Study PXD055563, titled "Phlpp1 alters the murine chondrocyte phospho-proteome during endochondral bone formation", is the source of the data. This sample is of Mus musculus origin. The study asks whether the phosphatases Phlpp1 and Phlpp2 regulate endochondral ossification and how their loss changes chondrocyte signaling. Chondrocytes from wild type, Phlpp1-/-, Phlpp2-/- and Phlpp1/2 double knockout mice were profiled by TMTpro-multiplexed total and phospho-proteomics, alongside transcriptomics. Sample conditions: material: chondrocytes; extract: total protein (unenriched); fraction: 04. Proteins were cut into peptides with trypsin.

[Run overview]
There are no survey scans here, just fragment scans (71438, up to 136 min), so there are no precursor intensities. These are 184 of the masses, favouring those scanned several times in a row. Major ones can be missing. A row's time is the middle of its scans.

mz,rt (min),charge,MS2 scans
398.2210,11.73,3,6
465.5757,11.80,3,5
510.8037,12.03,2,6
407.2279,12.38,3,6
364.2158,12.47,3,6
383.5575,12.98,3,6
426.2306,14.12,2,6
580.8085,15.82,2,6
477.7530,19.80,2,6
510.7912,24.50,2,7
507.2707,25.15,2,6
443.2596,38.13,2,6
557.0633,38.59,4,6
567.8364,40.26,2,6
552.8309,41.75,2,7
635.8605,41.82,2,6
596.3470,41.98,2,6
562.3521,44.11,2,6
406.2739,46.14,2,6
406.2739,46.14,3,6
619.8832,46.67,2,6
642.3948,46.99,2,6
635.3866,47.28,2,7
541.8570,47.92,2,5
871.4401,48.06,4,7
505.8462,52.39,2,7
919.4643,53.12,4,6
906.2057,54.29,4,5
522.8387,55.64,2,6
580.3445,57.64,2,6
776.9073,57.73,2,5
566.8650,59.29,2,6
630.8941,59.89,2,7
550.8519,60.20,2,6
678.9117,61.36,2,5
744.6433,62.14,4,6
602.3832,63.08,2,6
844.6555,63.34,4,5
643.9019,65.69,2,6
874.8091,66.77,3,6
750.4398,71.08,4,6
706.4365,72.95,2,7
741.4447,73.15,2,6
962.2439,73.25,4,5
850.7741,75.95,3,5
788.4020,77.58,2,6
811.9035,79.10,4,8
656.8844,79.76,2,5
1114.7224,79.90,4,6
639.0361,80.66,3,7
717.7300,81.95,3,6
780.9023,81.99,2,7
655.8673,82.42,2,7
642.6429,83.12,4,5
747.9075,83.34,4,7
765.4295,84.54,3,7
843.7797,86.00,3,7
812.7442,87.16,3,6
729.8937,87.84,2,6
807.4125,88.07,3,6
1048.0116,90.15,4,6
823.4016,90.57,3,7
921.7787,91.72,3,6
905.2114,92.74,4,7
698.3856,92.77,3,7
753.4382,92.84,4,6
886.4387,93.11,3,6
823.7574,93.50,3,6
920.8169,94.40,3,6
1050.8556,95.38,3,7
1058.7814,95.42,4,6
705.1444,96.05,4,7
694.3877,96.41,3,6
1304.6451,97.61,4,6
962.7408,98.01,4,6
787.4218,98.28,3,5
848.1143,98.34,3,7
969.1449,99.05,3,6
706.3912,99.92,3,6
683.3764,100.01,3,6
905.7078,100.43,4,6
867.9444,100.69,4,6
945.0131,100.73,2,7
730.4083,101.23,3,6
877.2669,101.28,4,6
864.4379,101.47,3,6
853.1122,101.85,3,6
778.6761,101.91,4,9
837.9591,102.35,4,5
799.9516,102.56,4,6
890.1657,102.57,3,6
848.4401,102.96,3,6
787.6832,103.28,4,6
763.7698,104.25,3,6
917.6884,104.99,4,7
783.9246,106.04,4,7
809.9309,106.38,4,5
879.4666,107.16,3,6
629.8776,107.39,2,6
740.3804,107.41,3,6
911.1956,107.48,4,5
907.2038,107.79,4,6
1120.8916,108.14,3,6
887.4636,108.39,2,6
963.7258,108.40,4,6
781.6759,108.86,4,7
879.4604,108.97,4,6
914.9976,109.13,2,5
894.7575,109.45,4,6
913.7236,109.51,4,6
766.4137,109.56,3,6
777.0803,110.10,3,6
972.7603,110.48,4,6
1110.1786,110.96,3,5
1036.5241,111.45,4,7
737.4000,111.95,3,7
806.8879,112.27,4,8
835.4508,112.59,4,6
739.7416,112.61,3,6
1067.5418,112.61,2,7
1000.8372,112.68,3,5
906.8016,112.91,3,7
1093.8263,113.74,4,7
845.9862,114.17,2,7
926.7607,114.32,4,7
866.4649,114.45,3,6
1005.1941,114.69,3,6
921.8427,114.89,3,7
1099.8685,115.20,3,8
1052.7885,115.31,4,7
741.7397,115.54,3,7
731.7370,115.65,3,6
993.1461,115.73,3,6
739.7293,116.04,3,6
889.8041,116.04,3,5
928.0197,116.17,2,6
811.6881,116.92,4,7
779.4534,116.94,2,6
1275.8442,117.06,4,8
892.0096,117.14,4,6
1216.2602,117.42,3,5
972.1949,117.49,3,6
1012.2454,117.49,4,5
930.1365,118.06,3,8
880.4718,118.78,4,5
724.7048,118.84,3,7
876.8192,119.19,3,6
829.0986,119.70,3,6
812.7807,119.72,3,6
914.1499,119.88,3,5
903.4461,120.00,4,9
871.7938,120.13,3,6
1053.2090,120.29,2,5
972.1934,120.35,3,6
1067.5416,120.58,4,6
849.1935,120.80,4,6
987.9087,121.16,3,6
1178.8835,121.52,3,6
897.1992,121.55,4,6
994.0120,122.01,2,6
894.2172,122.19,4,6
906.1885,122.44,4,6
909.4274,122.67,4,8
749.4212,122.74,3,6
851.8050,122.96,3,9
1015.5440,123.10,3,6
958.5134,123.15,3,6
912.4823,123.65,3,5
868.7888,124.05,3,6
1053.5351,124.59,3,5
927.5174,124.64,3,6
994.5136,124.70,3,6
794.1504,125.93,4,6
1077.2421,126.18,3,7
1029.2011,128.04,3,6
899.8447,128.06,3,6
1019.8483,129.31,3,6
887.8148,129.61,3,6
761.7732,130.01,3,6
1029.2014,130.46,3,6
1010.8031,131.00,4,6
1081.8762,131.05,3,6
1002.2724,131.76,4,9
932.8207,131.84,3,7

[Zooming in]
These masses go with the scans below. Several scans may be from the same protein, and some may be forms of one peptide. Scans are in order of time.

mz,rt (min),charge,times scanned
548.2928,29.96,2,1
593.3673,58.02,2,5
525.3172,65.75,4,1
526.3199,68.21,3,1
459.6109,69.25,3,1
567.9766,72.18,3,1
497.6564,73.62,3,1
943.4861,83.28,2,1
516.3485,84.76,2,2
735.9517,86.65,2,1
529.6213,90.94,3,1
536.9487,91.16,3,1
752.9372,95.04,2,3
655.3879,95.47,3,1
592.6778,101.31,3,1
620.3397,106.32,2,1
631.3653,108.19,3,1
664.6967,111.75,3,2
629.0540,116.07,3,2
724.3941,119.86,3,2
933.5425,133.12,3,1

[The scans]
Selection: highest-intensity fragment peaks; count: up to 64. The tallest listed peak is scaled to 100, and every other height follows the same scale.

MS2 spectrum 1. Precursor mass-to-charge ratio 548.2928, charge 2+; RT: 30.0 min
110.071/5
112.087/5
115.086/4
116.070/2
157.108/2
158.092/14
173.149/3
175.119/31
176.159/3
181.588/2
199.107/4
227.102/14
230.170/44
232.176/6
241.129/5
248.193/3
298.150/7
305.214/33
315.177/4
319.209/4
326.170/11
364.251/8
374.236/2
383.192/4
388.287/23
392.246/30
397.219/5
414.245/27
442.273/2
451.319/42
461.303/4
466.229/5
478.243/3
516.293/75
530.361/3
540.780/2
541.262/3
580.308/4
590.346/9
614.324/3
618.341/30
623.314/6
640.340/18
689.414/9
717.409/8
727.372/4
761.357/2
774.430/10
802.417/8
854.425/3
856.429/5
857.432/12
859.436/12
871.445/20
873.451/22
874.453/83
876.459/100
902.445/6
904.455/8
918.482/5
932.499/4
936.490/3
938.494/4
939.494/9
Fragment annotation: 175.119 y1 +R, 478.243 y4 +VGM(ox), 392.246 b1 +(tmtpro)-S, 618.341 b3 +PE, 717.409 b4 +V, 774.430 b5 +G, 157.108 y1-H2O, 158.092 y1-NH3, 315.177 y3-CH4SO, 414.245 y4-CH4SO, 640.340 y6-CH4SO, 364.251 a1, 461.303 a2, 590.346 a3, 689.414 a4, 516.293 precursor-CH4SO++, 112.087 imm R-NH3, 305.214 intact tag
Candidate: (tmtpro)-SPEVGM(ox)R
Assignment confidence: 0.98
Lower-ranked matches: n/a

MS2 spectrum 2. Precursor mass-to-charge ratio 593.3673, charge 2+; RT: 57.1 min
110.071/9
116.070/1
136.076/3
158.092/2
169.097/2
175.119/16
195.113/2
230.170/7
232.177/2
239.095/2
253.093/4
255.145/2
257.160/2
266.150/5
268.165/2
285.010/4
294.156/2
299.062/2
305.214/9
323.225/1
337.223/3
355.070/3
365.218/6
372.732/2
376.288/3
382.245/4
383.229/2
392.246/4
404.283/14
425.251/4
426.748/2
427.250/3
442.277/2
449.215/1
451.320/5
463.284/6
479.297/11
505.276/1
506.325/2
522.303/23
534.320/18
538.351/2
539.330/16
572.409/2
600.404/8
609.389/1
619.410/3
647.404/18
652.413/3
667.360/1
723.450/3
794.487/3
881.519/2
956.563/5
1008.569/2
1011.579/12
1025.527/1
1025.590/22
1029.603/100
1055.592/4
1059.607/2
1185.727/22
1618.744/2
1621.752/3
Fragment annotation: 175.119 y1 +R, 442.277 y4 +PAV, 539.330 y5 +P, 652.413 y6 +L, 723.450 y7 +A, 794.487 y8 +A, 392.246 b1 +(tmtpro)-S, 463.284 b2 +A, 534.320 b3 +A, 647.404 b4 +L, 158.092 y1-NH3, 257.160 y2-NH3, 425.251 y4-NH3, 522.303 y5-NH3, 506.325 a3, 619.410 a4, 1185.727 precursor, 266.150 internal PPA, 268.165 internal PAV, 365.218 internal PPAV, 305.214 intact tag
Candidate: (tmtpro)-SAALPPAVR
Assignment confidence: 0.99
Lower-ranked matches: n/a

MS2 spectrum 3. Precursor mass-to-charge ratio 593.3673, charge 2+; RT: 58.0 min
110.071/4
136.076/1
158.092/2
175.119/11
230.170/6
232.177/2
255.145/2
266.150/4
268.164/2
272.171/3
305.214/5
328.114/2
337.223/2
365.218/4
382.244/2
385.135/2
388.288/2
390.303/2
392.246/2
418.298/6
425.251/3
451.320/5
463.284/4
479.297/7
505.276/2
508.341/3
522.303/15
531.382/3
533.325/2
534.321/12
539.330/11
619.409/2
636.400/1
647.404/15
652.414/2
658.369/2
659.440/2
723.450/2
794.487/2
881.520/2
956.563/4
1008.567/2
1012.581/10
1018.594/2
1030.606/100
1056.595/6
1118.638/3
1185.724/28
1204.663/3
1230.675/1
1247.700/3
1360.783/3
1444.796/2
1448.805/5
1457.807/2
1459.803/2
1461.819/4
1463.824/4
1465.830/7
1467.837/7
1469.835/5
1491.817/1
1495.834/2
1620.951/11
Same precursor as scan 2. Shared peaks include scan 2's b2, b3, b4, y1, y5, y6, y7 and y8.
Fragment annotation: 175.119 y1 +R, 539.330 y5, 652.414 y6 +L, 723.450 y7 +A, 794.487 y8 +A, 392.246 b1 +(tmtpro)-S, 463.284 b2 +A, 534.321 b3 +A, 647.404 b4 +L, 158.092 y1-NH3, 425.251 y4-NH3, 522.303 y5-NH3, 619.409 a4, 1185.724 precursor, 266.150 internal PPA, 268.164 internal PAV, 365.218 internal PPAV, 305.214 intact tag
Candidate: (tmtpro)-SAALPPAVR
Assignment confidence: 0.99
Lower-ranked matches: n/a

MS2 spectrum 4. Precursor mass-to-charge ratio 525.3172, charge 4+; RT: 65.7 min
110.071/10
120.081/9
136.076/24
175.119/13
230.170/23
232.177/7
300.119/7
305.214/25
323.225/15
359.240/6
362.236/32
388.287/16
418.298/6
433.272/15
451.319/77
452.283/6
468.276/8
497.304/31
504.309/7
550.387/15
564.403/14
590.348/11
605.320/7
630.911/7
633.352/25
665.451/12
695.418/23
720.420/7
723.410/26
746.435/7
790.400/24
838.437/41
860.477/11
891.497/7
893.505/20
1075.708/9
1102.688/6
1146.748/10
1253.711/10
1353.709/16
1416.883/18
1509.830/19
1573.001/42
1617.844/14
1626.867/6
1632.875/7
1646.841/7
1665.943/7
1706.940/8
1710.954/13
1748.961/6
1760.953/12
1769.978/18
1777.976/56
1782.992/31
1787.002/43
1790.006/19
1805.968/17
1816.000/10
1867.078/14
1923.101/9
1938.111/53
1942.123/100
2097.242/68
Fragment annotation: 451.319 y1 +K(tmtpro), 564.403 y2 +L, 665.451 y3 +T, 630.911 y5++ +K(tmtpro)Y, 723.410 b3 +(tmtpro)-RFD, 838.437 b4 +D, 1253.711 b5-NH3, 695.418 a3, 120.081 imm F, 136.076 imm Y, 305.214 intact tag
Candidate: (tmtpro)-RFDDK(tmtpro)YTLK(tmtpro)
Assignment confidence: 0.99
Lower-ranked matches: n/a

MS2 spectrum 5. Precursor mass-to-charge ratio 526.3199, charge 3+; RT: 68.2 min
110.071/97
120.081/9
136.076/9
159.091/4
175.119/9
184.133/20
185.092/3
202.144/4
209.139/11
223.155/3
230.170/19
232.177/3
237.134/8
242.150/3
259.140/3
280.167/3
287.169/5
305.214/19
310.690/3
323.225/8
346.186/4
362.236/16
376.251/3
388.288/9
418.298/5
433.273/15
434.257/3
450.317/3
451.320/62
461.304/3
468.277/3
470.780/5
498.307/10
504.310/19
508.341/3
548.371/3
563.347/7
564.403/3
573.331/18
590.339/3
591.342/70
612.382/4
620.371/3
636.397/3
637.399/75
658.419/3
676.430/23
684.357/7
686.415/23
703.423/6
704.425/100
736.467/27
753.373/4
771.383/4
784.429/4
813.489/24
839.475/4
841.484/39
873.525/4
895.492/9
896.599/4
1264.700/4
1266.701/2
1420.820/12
Fragment annotation: 451.320 y1 +K(tmtpro), 637.399 y2 +W, 736.467 y3 +V, 873.525 y4 +H, 433.273 b1 +(tmtpro)-Q, 504.310 b2 +A, 591.342 b3 +S, 704.425 b4 +L, 841.484 b5 +H, 470.780 b6++ +V, 620.371 y2-NH3, 310.690 y2-NH3++, 573.331 b3-H2O, 686.415 b4-H2O, 563.347 a3, 676.430 a4, 813.489 a5, 209.139 internal HV-CO, 237.134 internal HV, 110.071 imm H, 159.091 imm W, 305.214 intact tag
Candidate: (tmtpro)-QASLHVWK(tmtpro)
Assignment confidence: 0.99
Lower-ranked matches: n/a

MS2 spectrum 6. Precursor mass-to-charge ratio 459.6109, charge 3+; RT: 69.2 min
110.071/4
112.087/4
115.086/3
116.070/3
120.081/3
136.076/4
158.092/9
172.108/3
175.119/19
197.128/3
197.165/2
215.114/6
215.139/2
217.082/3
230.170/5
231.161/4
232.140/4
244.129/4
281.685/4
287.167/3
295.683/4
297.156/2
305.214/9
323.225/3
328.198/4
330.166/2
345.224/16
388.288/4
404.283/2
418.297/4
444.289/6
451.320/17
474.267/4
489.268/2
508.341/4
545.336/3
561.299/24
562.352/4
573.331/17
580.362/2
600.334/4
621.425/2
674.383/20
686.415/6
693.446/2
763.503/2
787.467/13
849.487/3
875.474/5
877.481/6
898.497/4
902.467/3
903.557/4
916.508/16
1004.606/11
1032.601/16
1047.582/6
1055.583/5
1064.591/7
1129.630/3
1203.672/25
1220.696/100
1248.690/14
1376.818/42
Fragment annotation: 175.119 y1 +R, 232.140 y2 +G, 345.224 y3 +L, 474.267 y4 +E, 561.299 y5 +S, 674.383 y6 +L, 787.467 y7 +I, 916.508 y8 +E, 231.161 b1++ +(tmtpro)-R, 295.683 b2++ +E, 903.557 b5 +ILS, 1032.601 b6 +E, 158.092 y1-NH3, 215.114 y2-NH3, 328.198 y3-NH3, 898.497 y8-H2O, 573.331 b2-NH3, 287.167 b2-NH3++, 686.415 b3-NH3, 1004.606 a6, 1376.818 precursor, 330.166 internal LSE, 112.087 imm R-NH3, 305.214 intact tag
Candidate: (tmtpro)-REILSELGR
Assignment confidence: 0.99
Lower-ranked matches: n/a

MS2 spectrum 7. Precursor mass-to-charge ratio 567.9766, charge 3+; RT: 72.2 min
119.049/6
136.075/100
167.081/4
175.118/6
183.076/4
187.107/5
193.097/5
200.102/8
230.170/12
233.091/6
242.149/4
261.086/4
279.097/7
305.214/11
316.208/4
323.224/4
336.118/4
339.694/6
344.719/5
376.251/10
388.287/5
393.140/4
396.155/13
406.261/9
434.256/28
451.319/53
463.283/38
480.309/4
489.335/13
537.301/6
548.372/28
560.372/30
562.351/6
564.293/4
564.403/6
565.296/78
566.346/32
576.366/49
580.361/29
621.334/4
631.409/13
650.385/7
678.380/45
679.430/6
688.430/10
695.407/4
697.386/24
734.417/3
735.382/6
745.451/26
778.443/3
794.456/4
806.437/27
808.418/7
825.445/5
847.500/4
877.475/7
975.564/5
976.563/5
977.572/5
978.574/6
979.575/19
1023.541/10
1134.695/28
Fragment annotation: 451.319 y1 +K(tmtpro), 566.346 y2 +D, 697.386 y3 +M, 825.445 y4 +Q, 434.256 b1 +(tmtpro)-E, 565.296 b2 +M, 678.380 b3 +L, 806.437 b4 +Q, 877.475 b5 +A, 808.418 y4-NH3, 406.261 a1, 537.301 a2, 650.385 a3, 778.443 a4, 305.214 intact tag
Candidate: (tmtpro)-EMLQAQMDK(tmtpro)
Assignment confidence: 0.99
Lower-ranked matches: n/a

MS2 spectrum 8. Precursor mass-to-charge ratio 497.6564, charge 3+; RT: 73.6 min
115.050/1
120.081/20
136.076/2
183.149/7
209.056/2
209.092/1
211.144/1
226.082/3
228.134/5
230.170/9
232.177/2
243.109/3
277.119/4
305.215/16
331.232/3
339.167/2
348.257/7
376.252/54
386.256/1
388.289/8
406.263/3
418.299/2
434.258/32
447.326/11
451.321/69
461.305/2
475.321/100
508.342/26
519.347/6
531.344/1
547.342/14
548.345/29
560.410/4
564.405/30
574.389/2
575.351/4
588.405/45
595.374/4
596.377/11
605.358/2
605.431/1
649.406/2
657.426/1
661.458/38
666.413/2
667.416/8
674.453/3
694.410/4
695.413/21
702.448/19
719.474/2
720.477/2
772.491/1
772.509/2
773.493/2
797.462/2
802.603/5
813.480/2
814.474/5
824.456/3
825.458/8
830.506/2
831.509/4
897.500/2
Fragment annotation: 451.321 y1 +K(tmtpro), 564.405 y2 +L, 661.458 y3 +P, 331.232 y3++, 376.252 b1 +(tmtpro)-A, 475.321 b2 +V, 588.405 b3 +L, 702.448 b4 +N, 830.506 b5 +Q, 772.491 y4-NH3, 813.480 b5-NH3, 348.257 a1, 447.326 a2, 560.410 a3, 674.453 a4, 183.149 internal PL-CO, 211.144 internal PL, 228.134 internal LN, 243.109 internal NQ, 305.215 intact tag
Candidate: (tmtpro)-AVLNQPLK(tmtpro)
Assignment confidence: 0.99
Lower-ranked matches: n/a

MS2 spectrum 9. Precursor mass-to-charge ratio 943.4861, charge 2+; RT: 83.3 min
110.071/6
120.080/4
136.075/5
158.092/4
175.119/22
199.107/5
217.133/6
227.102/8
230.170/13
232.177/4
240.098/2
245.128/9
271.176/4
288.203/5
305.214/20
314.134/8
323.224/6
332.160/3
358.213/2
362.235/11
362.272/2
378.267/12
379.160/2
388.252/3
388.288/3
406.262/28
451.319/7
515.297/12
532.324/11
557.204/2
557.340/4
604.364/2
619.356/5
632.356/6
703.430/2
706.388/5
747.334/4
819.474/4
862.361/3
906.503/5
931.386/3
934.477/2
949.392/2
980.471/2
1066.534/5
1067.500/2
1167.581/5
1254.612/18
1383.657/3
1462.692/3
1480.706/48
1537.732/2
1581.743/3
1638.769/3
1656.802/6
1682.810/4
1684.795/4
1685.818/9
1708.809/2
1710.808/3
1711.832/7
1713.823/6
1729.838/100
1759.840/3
Fragment annotation: 175.119 y1 +R, 288.203 y2 +L, 532.324 y4 +PF, 619.356 y5 +S, 706.388 y6 +S, 819.474 y7 +L, 906.503 y8 +S, 1066.534 y9 +C(cam), 1167.581 y10 +T, 1254.612 y11 +S, 1383.657 y12 +E, 1480.706 y13 +P, 406.262 b1 +(tmtpro)-T, 632.356 b3 +PE, 980.471 b6 +STC(cam), 1067.500 b7 +S, 158.092 y1-NH3, 271.176 y2-NH3, 515.297 y4-NH3, 1462.692 y13-H2O, 378.267 a1, 604.364 a3, 934.477 precursor-H2O++, 199.107 internal PE-CO, 217.133 internal PF-CO, 227.102 internal PE, 245.128 internal PF, 314.134 internal PES, 332.160 internal SPF, 358.213 internal PFL, 120.080 imm F, 305.214 intact tag
Candidate: (tmtpro)-TPESTC(cam)SLSSPFLR
Assignment confidence: 0.99
Lower-ranked matches: n/a

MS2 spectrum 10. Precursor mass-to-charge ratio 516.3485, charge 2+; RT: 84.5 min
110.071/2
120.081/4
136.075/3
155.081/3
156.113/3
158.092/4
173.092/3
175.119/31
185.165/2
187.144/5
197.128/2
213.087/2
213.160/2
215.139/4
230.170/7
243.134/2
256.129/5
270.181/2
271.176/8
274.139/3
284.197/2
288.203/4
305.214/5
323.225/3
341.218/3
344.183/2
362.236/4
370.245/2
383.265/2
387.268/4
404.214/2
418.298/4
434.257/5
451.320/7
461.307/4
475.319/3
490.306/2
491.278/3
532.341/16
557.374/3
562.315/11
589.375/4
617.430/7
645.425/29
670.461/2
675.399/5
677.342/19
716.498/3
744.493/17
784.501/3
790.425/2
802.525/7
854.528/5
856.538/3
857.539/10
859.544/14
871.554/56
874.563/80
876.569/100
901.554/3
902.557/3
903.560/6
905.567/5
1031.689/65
Fragment annotation: 175.119 y1 +R, 288.203 y2 +I, 387.268 y3 +V, 557.374 y5 +GL, 670.461 y6 +L, 362.236 b1 +(tmtpro)-G, 475.319 b2 +L, 532.341 b3 +G, 645.425 b4 +L, 744.493 b5 +V, 158.092 y1-NH3, 271.176 y2-NH3, 370.245 y3-NH3, 617.430 a4, 716.498 a5, 1031.689 precursor, 305.214 intact tag
Candidate: (tmtpro)-GLGLVIR
Assignment confidence: 0.60
Lower-ranked matches: (tmtpro)-GLGIVLR (0.35)

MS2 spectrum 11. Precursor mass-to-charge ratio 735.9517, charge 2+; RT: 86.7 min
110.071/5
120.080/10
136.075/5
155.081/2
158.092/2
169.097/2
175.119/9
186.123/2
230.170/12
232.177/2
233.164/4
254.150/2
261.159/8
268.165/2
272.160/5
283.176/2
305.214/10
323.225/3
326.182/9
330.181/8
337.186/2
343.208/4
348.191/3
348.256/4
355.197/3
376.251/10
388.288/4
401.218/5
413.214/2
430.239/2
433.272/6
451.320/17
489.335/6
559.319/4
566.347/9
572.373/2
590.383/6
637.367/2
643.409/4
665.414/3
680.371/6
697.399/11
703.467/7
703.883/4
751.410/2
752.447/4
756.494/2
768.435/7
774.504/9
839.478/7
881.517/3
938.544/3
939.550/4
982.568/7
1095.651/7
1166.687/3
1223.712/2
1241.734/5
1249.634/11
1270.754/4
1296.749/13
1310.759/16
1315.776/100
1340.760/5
Fragment annotation: 175.119 y1 +R, 343.208 y3 +PA, 430.239 y4 +S, 697.399 y7 +PGL, 768.435 y8 +A, 881.517 y9 +L, 982.568 y10 +T, 1095.651 y11 +L, 376.251 b1 +(tmtpro)-A, 489.335 b2 +L, 590.383 b3 +T, 703.467 b4 +L, 774.504 b5 +A, 158.092 y1-NH3, 326.182 y3-NH3, 413.214 y4-NH3, 680.371 y7-NH3, 751.410 y8-NH3, 572.373 b3-H2O, 756.494 b5-H2O, 348.256 a1, 268.165 internal PGL, 355.197 internal PGLS, 305.214 intact tag
Candidate: (tmtpro)-ALTLAPGLSPAR
Assignment confidence: 0.99
Lower-ranked matches: n/a

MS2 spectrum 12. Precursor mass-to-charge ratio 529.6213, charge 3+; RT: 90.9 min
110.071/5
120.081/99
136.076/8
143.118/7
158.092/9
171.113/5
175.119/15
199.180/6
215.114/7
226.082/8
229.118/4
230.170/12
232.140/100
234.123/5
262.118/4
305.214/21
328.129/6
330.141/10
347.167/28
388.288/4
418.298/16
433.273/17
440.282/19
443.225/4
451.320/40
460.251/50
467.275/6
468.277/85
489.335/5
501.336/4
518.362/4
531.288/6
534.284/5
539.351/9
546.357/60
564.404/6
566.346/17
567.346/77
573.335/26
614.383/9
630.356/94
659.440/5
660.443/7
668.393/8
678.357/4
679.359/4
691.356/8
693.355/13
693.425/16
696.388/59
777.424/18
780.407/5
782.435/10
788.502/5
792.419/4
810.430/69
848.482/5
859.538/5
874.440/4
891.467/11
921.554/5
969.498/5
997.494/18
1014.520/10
Fragment annotation: 175.119 y1 +R, 232.140 y2 +G, 347.167 y3 +D, 460.251 y4 +I, 573.335 y5 +L, 630.356 y6 +G, 777.424 y7 +F, 891.467 y8 +N, 468.277 b1 +(tmtpro)-Y, 567.346 b2 +V, 696.388 b3 +E, 810.430 b4 +N, 1014.520 b6 +FG, 158.092 y1-NH3, 215.114 y2-NH3, 330.141 y3-NH3, 443.225 y4-NH3, 874.440 y8-NH3, 792.419 b4-H2O, 997.494 b6-NH3, 440.282 a1, 539.351 a2, 668.393 a3, 782.435 a4, 143.118 internal GL-CO, 171.113 internal GL, 229.118 internal VE, 234.123 internal NF-CO, 262.118 internal NF, 120.081 imm F, 136.076 imm Y, 305.214 intact tag
Candidate: (tmtpro)-YVENFGLIDGR
Assignment confidence: 0.99
Lower-ranked matches: n/a

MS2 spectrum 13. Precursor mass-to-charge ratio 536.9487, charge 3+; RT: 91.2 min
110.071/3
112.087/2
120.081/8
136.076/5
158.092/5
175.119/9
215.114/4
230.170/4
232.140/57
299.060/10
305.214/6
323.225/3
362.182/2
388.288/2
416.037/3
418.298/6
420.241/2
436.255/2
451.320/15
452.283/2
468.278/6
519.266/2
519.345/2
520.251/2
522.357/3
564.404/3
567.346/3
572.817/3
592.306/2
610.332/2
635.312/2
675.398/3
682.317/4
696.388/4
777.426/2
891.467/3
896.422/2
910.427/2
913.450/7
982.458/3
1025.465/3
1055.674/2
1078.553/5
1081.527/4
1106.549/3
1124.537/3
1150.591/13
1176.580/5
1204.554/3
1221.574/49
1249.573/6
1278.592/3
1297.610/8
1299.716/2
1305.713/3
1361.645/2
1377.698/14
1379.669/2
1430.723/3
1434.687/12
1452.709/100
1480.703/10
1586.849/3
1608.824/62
Against scan 12, the neutral mass is about 21.98 Da heavier. The peaks in common include that scan's b1, b2, y1, y2, y7 and y8.
Fragment annotation: 175.119 y1 +R, 232.140 y2 +G, 777.426 y7, 891.467 y8 +N, 468.278 b1 +(tmtpro)-Y, 567.346 b2 +V, 1377.698 b9, 158.092 y1-NH3, 215.114 y2-NH3, 1025.465 y9-NH3, 1124.537 y10-NH3, 1608.824 precursor, 112.087 imm R-NH3, 120.081 imm F, 136.076 imm Y, 305.214 intact tag
Candidate: (tmtpro)-YVENFGLIDGR + a sodium ion in place of a proton (+21.982 Da) (site open)
Assignment confidence: 0.90
Lower-ranked matches: n/a

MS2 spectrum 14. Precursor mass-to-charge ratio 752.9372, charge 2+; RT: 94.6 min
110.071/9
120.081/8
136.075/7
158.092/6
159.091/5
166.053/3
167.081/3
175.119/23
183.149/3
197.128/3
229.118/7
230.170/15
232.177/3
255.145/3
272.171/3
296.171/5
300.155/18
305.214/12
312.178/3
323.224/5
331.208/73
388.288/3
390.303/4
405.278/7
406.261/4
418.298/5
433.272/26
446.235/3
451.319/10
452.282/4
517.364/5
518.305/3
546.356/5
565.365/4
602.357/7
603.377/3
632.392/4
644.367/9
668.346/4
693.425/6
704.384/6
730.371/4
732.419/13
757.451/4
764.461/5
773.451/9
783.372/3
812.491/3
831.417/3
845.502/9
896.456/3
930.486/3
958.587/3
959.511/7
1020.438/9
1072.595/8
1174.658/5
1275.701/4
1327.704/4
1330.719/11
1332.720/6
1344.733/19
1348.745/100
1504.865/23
Fragment annotation: 175.119 y1 +R, 331.208 y3 +GV, 446.235 y4 +D, 773.451 y7 +LLT, 959.511 y9 +GE, 1072.595 y10 +L, 433.272 b1 +(tmtpro)-Q, 546.356 b2 +L, 603.377 b3 +G, 732.419 b4 +E, 845.502 b5 +L, 958.587 b6 +L, 1174.658 b8 +TD, 158.092 y1-NH3, 405.278 a1, 1504.865 precursor, 300.155 internal LGE, 305.214 intact tag
Candidate: (tmtpro)-QLGELLTDGVR
Assignment confidence: 0.99
Lower-ranked matches: n/a
Probable co-eluting peptide: (tmtpro)-QPGGITNQFLLDNLEHR [z=3] - 312.178 y2, 644.367 b4, 668.346 y5, 757.451 b5, 783.372 y6, 896.456 y7

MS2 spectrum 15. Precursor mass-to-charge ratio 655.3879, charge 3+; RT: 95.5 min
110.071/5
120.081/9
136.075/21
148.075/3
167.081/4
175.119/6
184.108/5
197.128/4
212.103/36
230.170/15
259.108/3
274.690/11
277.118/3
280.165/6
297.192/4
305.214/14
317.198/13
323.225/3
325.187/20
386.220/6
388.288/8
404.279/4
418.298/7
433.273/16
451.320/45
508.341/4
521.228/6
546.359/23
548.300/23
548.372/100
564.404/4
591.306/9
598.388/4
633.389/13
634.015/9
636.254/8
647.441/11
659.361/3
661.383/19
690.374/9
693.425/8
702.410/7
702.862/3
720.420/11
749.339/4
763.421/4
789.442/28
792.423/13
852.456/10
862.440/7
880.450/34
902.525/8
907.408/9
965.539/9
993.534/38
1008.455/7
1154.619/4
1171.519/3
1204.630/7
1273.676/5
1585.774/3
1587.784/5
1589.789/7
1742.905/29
Fragment annotation: 451.320 y1 +K(tmtpro), 548.372 y2 +P, 274.690 y2++, 647.441 y3 +V, 433.273 b1 +(tmtpro)-Q, 546.359 b2 +L, 633.389 b3 +S, 720.420 b4 +S, 880.450 b5 +C(cam), 993.534 b6 +L, 1204.630 b8 +PN, 702.410 b4-H2O, 862.440 b5-H2O, 852.456 a5, 965.539 a6, 184.108 internal PN-CO, 197.128 internal VP, 212.103 internal PN, 325.187 internal LPN, 305.214 intact tag
Candidate: (tmtpro)-QLSSC(cam)LPNIVPK(tmtpro)
Assignment confidence: 0.99
Lower-ranked matches: n/a

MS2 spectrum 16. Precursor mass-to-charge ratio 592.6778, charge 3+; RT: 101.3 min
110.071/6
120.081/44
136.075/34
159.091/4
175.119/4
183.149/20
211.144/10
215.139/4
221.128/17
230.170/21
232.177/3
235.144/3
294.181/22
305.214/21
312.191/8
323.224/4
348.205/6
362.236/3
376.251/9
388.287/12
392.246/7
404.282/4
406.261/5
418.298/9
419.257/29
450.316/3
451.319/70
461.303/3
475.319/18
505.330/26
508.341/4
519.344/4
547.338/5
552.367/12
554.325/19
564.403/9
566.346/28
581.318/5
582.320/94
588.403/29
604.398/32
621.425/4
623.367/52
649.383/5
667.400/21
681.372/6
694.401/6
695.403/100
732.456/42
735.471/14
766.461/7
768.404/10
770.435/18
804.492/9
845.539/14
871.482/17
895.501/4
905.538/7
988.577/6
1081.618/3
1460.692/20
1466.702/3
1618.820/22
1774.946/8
Fragment annotation: 451.319 y1 +K(tmtpro), 566.346 y2 +D, 623.367 y3 +G, 770.435 y4 +F, 871.482 y5 +T, 1081.618 y7 +PI, 419.257 b1 +(tmtpro)-N, 582.320 b2 +Y, 695.403 b3 +L, 905.538 b5 +PI, 988.577 b6-H2O, 554.325 a2, 183.149 internal LP-CO, 211.144 internal LP, 215.139 internal IT, 294.181 internal PIT-H2O, 312.191 internal PIT, 120.081 imm F, 136.075 imm Y, 305.214 intact tag
Candidate: (tmtpro)-NYLPITFGDK(tmtpro)
Assignment confidence: 0.99
Lower-ranked matches: n/a

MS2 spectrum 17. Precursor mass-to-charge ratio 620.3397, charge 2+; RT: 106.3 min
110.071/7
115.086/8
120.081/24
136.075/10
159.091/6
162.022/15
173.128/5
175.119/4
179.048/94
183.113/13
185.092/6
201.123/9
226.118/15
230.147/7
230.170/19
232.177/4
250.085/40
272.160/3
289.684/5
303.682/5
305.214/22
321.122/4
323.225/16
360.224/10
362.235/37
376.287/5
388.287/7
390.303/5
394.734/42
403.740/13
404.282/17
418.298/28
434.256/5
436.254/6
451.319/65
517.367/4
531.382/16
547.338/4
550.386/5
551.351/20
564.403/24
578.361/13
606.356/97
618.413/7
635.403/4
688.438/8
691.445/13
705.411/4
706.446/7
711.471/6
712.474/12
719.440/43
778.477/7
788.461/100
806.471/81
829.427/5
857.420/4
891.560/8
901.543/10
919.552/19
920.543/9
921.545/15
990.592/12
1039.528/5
Fragment annotation: 179.048 y1 +C(cam), 250.085 y2 +A, 321.122 y3 +A, 362.235 b1 +(tmtpro)-G, 606.356 b3 +PF, 719.440 b4 +L, 806.471 b5 +S, 919.552 b6 +L, 990.592 b7 +A, 788.461 b5-H2O, 901.543 b6-H2O, 578.361 a3, 691.445 a4, 778.477 a5, 891.560 a6, 173.128 internal LS-CO, 183.113 internal LS-H2O, 201.123 internal LS, 272.160 internal SLA, 120.081 imm F, 305.214 intact tag
Candidate: (tmtpro)-GPFLSLAAC(cam)
Assignment confidence: 0.99
Lower-ranked matches: n/a

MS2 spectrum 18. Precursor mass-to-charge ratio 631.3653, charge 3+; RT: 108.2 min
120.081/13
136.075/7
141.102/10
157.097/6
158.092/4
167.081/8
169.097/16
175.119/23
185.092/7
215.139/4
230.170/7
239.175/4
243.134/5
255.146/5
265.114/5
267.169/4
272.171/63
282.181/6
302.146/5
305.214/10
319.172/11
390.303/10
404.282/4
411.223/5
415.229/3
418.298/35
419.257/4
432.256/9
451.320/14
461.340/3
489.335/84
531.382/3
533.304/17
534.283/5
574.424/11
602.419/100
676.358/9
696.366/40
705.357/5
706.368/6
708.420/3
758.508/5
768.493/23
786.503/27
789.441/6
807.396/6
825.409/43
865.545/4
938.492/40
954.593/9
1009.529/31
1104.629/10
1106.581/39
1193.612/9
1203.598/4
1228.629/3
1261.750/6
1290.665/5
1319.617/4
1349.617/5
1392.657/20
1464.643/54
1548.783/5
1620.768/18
Fragment annotation: 175.119 y1 +R, 319.172 y3 +GS, 432.256 y4 +L, 533.304 y5 +T, 696.366 y6 +Y, 825.409 y7 +E, 938.492 y8 +L, 1009.529 y9 +A, 1106.581 y10 +P, 1193.612 y11 +S, 1290.665 y12 +P, 418.298 b1 +(tmtpro)-L, 489.335 b2 +A, 602.419 b3 +L, 786.503 b5 +PS, 954.593 b7 +PA, 158.092 y1-NH3, 302.146 y3-NH3, 415.229 y4-NH3, 807.396 y7-H2O, 768.493 b5-H2O, 865.545 b6-H2O, 390.303 a1, 461.340 a2, 574.424 a3, 758.508 a5, 141.102 internal PA-CO, 157.097 internal PS-CO, 167.081 internal PS-H2O, 169.097 internal PA, 185.092 internal PS, 215.139 internal TL, 243.134 internal LE, 282.181 internal ALP, 411.223 internal PALE, 136.075 imm Y, 305.214 intact tag
Candidate: (tmtpro)-LALPSPALEYTLGSR
Assignment confidence: 0.99
Lower-ranked matches: n/a

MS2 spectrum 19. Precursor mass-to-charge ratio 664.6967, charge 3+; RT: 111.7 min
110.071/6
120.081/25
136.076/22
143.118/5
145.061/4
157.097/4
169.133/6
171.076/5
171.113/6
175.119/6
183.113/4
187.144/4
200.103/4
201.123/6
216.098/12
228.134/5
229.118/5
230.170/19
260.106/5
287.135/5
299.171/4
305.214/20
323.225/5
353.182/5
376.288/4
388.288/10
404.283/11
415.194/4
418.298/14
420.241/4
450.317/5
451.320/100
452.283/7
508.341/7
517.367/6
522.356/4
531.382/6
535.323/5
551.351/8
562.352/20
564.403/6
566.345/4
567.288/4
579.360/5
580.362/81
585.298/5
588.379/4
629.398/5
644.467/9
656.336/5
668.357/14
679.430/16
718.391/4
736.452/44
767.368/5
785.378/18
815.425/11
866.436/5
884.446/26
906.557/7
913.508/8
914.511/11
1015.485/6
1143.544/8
Fragment annotation: 451.320 y1 +K(tmtpro), 580.362 y2 +E, 679.430 y3 +V, 736.452 y4 +G, 906.557 y6 +GL, 145.061 b2 +SG, 216.098 b3 +A, 287.135 b4 +A, 415.194 b5 +Q, 585.298 b7 +GL, 656.336 b8 +A, 785.378 b9 +E, 884.446 b10 +V, 1015.485 b11 +M, 1143.544 b13 +AG, 562.352 y2-H2O, 567.288 b7-H2O, 767.368 b9-H2O, 866.436 b10-H2O, 143.118 internal GL-CO, 157.097 internal GV, 171.113 internal GL, 200.103 internal AQ, 201.123 internal EV-CO, 228.134 internal GLG, 229.118 internal EV, 260.106 internal MAG, 299.171 internal QGL, 305.214 intact tag
Candidate: SGAAQGLAEVMAGLGVEK(tmtpro)
Assignment confidence: 0.99
Lower-ranked matches: n/a

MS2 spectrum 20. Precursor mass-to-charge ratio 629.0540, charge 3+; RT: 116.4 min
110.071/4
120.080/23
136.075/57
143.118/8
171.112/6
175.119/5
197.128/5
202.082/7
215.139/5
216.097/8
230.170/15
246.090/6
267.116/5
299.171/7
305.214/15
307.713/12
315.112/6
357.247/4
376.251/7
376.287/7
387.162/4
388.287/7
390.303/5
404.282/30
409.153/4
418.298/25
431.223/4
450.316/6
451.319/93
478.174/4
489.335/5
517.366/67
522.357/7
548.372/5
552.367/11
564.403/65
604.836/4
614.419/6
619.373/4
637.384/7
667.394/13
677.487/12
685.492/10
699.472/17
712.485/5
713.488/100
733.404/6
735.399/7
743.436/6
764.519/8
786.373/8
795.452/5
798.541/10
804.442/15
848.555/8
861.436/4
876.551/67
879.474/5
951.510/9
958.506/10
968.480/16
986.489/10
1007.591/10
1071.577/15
Fragment annotation: 451.319 y1 +K(tmtpro), 564.403 y2 +L, 677.487 y3 +L, 764.519 y4 +S, 404.282 b1 +(tmtpro)-V, 517.366 b2 +L, 614.419 b3 +P, 713.488 b4 +V, 876.551 b5 +Y, 1007.591 b6 +M, 376.287 a1, 685.492 a4, 848.555 a5, 197.128 internal PV, 202.082 internal NS, 246.090 internal MN, 409.153 internal YMN, 136.075 imm Y, 305.214 intact tag
Candidate: (tmtpro)-VLPVYMNSLLK(tmtpro)
Assignment confidence: 0.99
Lower-ranked matches: n/a

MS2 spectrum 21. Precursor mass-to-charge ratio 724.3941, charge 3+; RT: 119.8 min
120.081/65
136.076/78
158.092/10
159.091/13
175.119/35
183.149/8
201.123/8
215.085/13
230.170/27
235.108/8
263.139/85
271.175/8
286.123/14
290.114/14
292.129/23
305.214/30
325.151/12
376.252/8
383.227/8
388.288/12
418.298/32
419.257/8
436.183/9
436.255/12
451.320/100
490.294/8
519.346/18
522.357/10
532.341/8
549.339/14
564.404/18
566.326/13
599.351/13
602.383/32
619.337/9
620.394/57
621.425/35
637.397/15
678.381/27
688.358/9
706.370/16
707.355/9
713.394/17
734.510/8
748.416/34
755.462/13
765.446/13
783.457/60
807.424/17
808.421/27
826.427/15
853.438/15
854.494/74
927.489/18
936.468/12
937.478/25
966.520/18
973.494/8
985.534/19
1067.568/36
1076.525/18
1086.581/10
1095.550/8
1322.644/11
Fragment annotation: 451.320 y1 +K(tmtpro), 637.397 y2 +W, 826.427 b5, 973.494 b6 +F, 1086.581 b7 +L, 808.421 b5-H2O, 292.129 internal GSF, 120.081 imm F, 136.076 imm Y, 159.091 imm W, 305.214 intact tag
Candidate: (tmtpro)-FTEGSFLDGLYWK(tmtpro)
Assignment confidence: 0.90
Lower-ranked matches: n/a

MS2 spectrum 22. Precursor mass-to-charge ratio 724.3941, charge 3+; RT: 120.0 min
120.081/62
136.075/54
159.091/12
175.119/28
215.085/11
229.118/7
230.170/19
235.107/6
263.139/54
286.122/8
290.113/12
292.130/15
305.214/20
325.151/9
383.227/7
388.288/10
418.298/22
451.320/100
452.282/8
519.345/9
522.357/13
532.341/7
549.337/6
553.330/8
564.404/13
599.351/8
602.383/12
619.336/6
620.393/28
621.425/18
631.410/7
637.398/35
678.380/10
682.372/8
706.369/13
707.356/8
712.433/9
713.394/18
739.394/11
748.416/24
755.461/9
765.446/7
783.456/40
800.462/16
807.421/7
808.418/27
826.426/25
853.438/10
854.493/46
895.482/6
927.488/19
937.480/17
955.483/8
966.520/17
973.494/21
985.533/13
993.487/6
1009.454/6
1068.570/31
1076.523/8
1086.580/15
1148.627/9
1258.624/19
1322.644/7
Same precursor as scan 21 and at about the same time. Shared peaks include scan 21's b5, b6, b7, y1 and y2.
Fragment annotation: 451.320 y1 +K(tmtpro), 637.398 y2 +W, 800.462 y3 +Y, 452.282 b1 +(tmtpro)-F, 553.330 b2 +T, 682.372 b3 +E, 739.394 b4 +G, 826.426 b5 +S, 973.494 b6 +F, 1086.580 b7 +L, 1258.624 b9 +DG, 808.418 b5-H2O, 955.483 b6-H2O, 1068.570 b7-H2O, 229.118 internal LD, 235.107 internal SF, 292.130 internal GSF, 120.081 imm F, 136.075 imm Y, 159.091 imm W, 305.214 intact tag
Candidate: (tmtpro)-FTEGSFLDGLYWK(tmtpro)
Assignment confidence: 0.99
Lower-ranked matches: n/a

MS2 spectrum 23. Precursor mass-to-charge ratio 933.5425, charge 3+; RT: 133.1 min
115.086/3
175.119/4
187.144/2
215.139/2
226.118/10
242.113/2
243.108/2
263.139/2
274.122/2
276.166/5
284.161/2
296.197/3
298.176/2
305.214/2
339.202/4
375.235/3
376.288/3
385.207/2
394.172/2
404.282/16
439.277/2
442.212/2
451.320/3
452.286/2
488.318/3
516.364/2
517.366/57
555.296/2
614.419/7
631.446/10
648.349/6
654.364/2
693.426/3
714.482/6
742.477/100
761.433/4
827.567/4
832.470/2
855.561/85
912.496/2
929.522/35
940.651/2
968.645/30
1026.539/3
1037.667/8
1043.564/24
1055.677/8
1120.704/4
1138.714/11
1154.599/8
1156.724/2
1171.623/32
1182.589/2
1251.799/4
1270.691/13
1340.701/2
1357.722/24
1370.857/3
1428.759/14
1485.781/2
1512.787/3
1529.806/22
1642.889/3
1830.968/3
Fragment annotation: 175.119 y1 +R, 276.166 y2 +T, 375.235 y3 +V, 488.318 y4 +L, 648.349 y5 +C(cam), 761.433 y6 +L, 832.470 y7 +A, 929.522 y8 +P, 1043.564 y9 +N, 1171.623 y10 +Q, 1270.691 y11 +V, 1357.722 y12 +S, 1428.759 y13 +A, 1529.806 y14 +T, 1642.889 y15 +I, 1830.968 y17 +ST, 404.282 b1 +(tmtpro)-V, 517.366 b2 +L, 614.419 b3 +P, 742.477 b4 +Q, 855.561 b5 +L, 968.645 b6 +I, 1055.677 b7 +S, 1156.724 b8 +T, 1370.857 b10 +IT, 912.496 y8-NH3, 1026.539 y9-NH3, 1154.599 y10-NH3, 1340.701 y12-NH3, 1512.787 y14-NH3, 1037.667 b7-H2O, 1138.714 b8-H2O, 1251.799 b9-H2O, 376.288 a1, 714.482 a4, 827.567 a5, 940.651 a6, 187.144 internal TI-CO, 215.139 internal TI, 226.118 internal PQ, 243.108 internal QN, 274.122 internal LC(cam), 339.202 internal LPQ, 442.212 internal PALC(cam), 452.286 internal LPQL, 555.296 internal PALC(cam)L, 654.364 internal PALC(cam)LV, 305.214 intact tag
Candidate: (tmtpro)-VLPQLISTITASVQNPALC(cam)LVTR
Assignment confidence: 0.99
Lower-ranked matches: n/a

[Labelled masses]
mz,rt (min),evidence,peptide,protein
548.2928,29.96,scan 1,(tmtpro)-SPEVGM(ox)R,Gcn1
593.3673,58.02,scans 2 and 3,(tmtpro)-SAALPPAVR,Sec24d
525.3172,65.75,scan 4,(tmtpro)-RFDDK(tmtpro)YTLK(tmtpro),Spcs2
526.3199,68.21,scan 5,(tmtpro)-QASLHVWK(tmtpro),Gcn1
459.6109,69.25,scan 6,(tmtpro)-REILSELGR,Gcn1
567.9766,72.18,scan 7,(tmtpro)-EMLQAQMDK(tmtpro),Gcn1
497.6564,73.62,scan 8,(tmtpro)-AVLNQPLK(tmtpro),Sec24d
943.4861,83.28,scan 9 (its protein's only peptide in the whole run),(tmtpro)-TPESTC(cam)SLSSPFLR,Psmg1 (rests on one peptide)
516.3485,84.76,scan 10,(tmtpro)-GLGLVIR (I or L uncertain),Gcn1 (or a close relative)
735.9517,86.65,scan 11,(tmtpro)-ALTLAPGLSPAR,Irf2bp1
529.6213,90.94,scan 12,(tmtpro)-YVENFGLIDGR,Spcs2
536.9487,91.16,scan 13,(tmtpro)-YVENFGLIDGR with a sodium ion in place of a proton (+21.982 Da); the site is not settled,Spcs2
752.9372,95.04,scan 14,(tmtpro)-QLGELLTDGVR,Irf2bp1
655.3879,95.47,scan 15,(tmtpro)-QLSSC(cam)LPNIVPK(tmtpro),Gcn1
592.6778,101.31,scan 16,(tmtpro)-NYLPITFGDK(tmtpro),Gcn1
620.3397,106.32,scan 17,(tmtpro)-GPFLSLAAC(cam),Gcn1
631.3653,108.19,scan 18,(tmtpro)-LALPSPALEYTLGSR,Irf2bp1
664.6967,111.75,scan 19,SGAAQGLAEVMAGLGVEK(tmtpro),Gcn1
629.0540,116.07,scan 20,(tmtpro)-VLPVYMNSLLK(tmtpro),Sec24d
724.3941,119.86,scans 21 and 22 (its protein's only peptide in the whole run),(tmtpro)-FTEGSFLDGLYWK(tmtpro),Pkd2 (rests on one peptide)
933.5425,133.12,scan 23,(tmtpro)-VLPQLISTITASVQNPALC(cam)LVTR,Gcn1

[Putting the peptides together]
- Scans 1, 5, 6, 7, 10, 15, 16, 17, 19 and 23: 10 peptides of Stalled ribosome sensor GCN1 (Gcn1, E9PVA8). These scans cover residues 27-35, 738-760, 832-840, 899-907, 1531-1542, 1714-1731, 1761-1770, 1902-1909, 2162-2168 and 2286-2292 of its 2671 residues. 1 of the peptides could also come from a close relative.
- Scans 2, 3, 8 and 20: 3 peptides of SEC24 homolog D, COPII coat complex component (Sec24d, Q6NXL1). These scans cover residues 796-803, 841-851 and 899-907 of its 1032 residues.
- Scans 4, 12 and 13: 2 peptides of Signal peptidase complex subunit 2 (Spcs2, Q9CYN2). These scans cover residues 74-84 and 165-173 of its 226 residues.
- Scans 11, 14 and 18: 3 peptides of Interferon regulatory factor 2-binding protein 1 (Irf2bp1, Q8R3Y8). These scans cover residues 121-135, 178-189 and 329-339 of its 584 residues.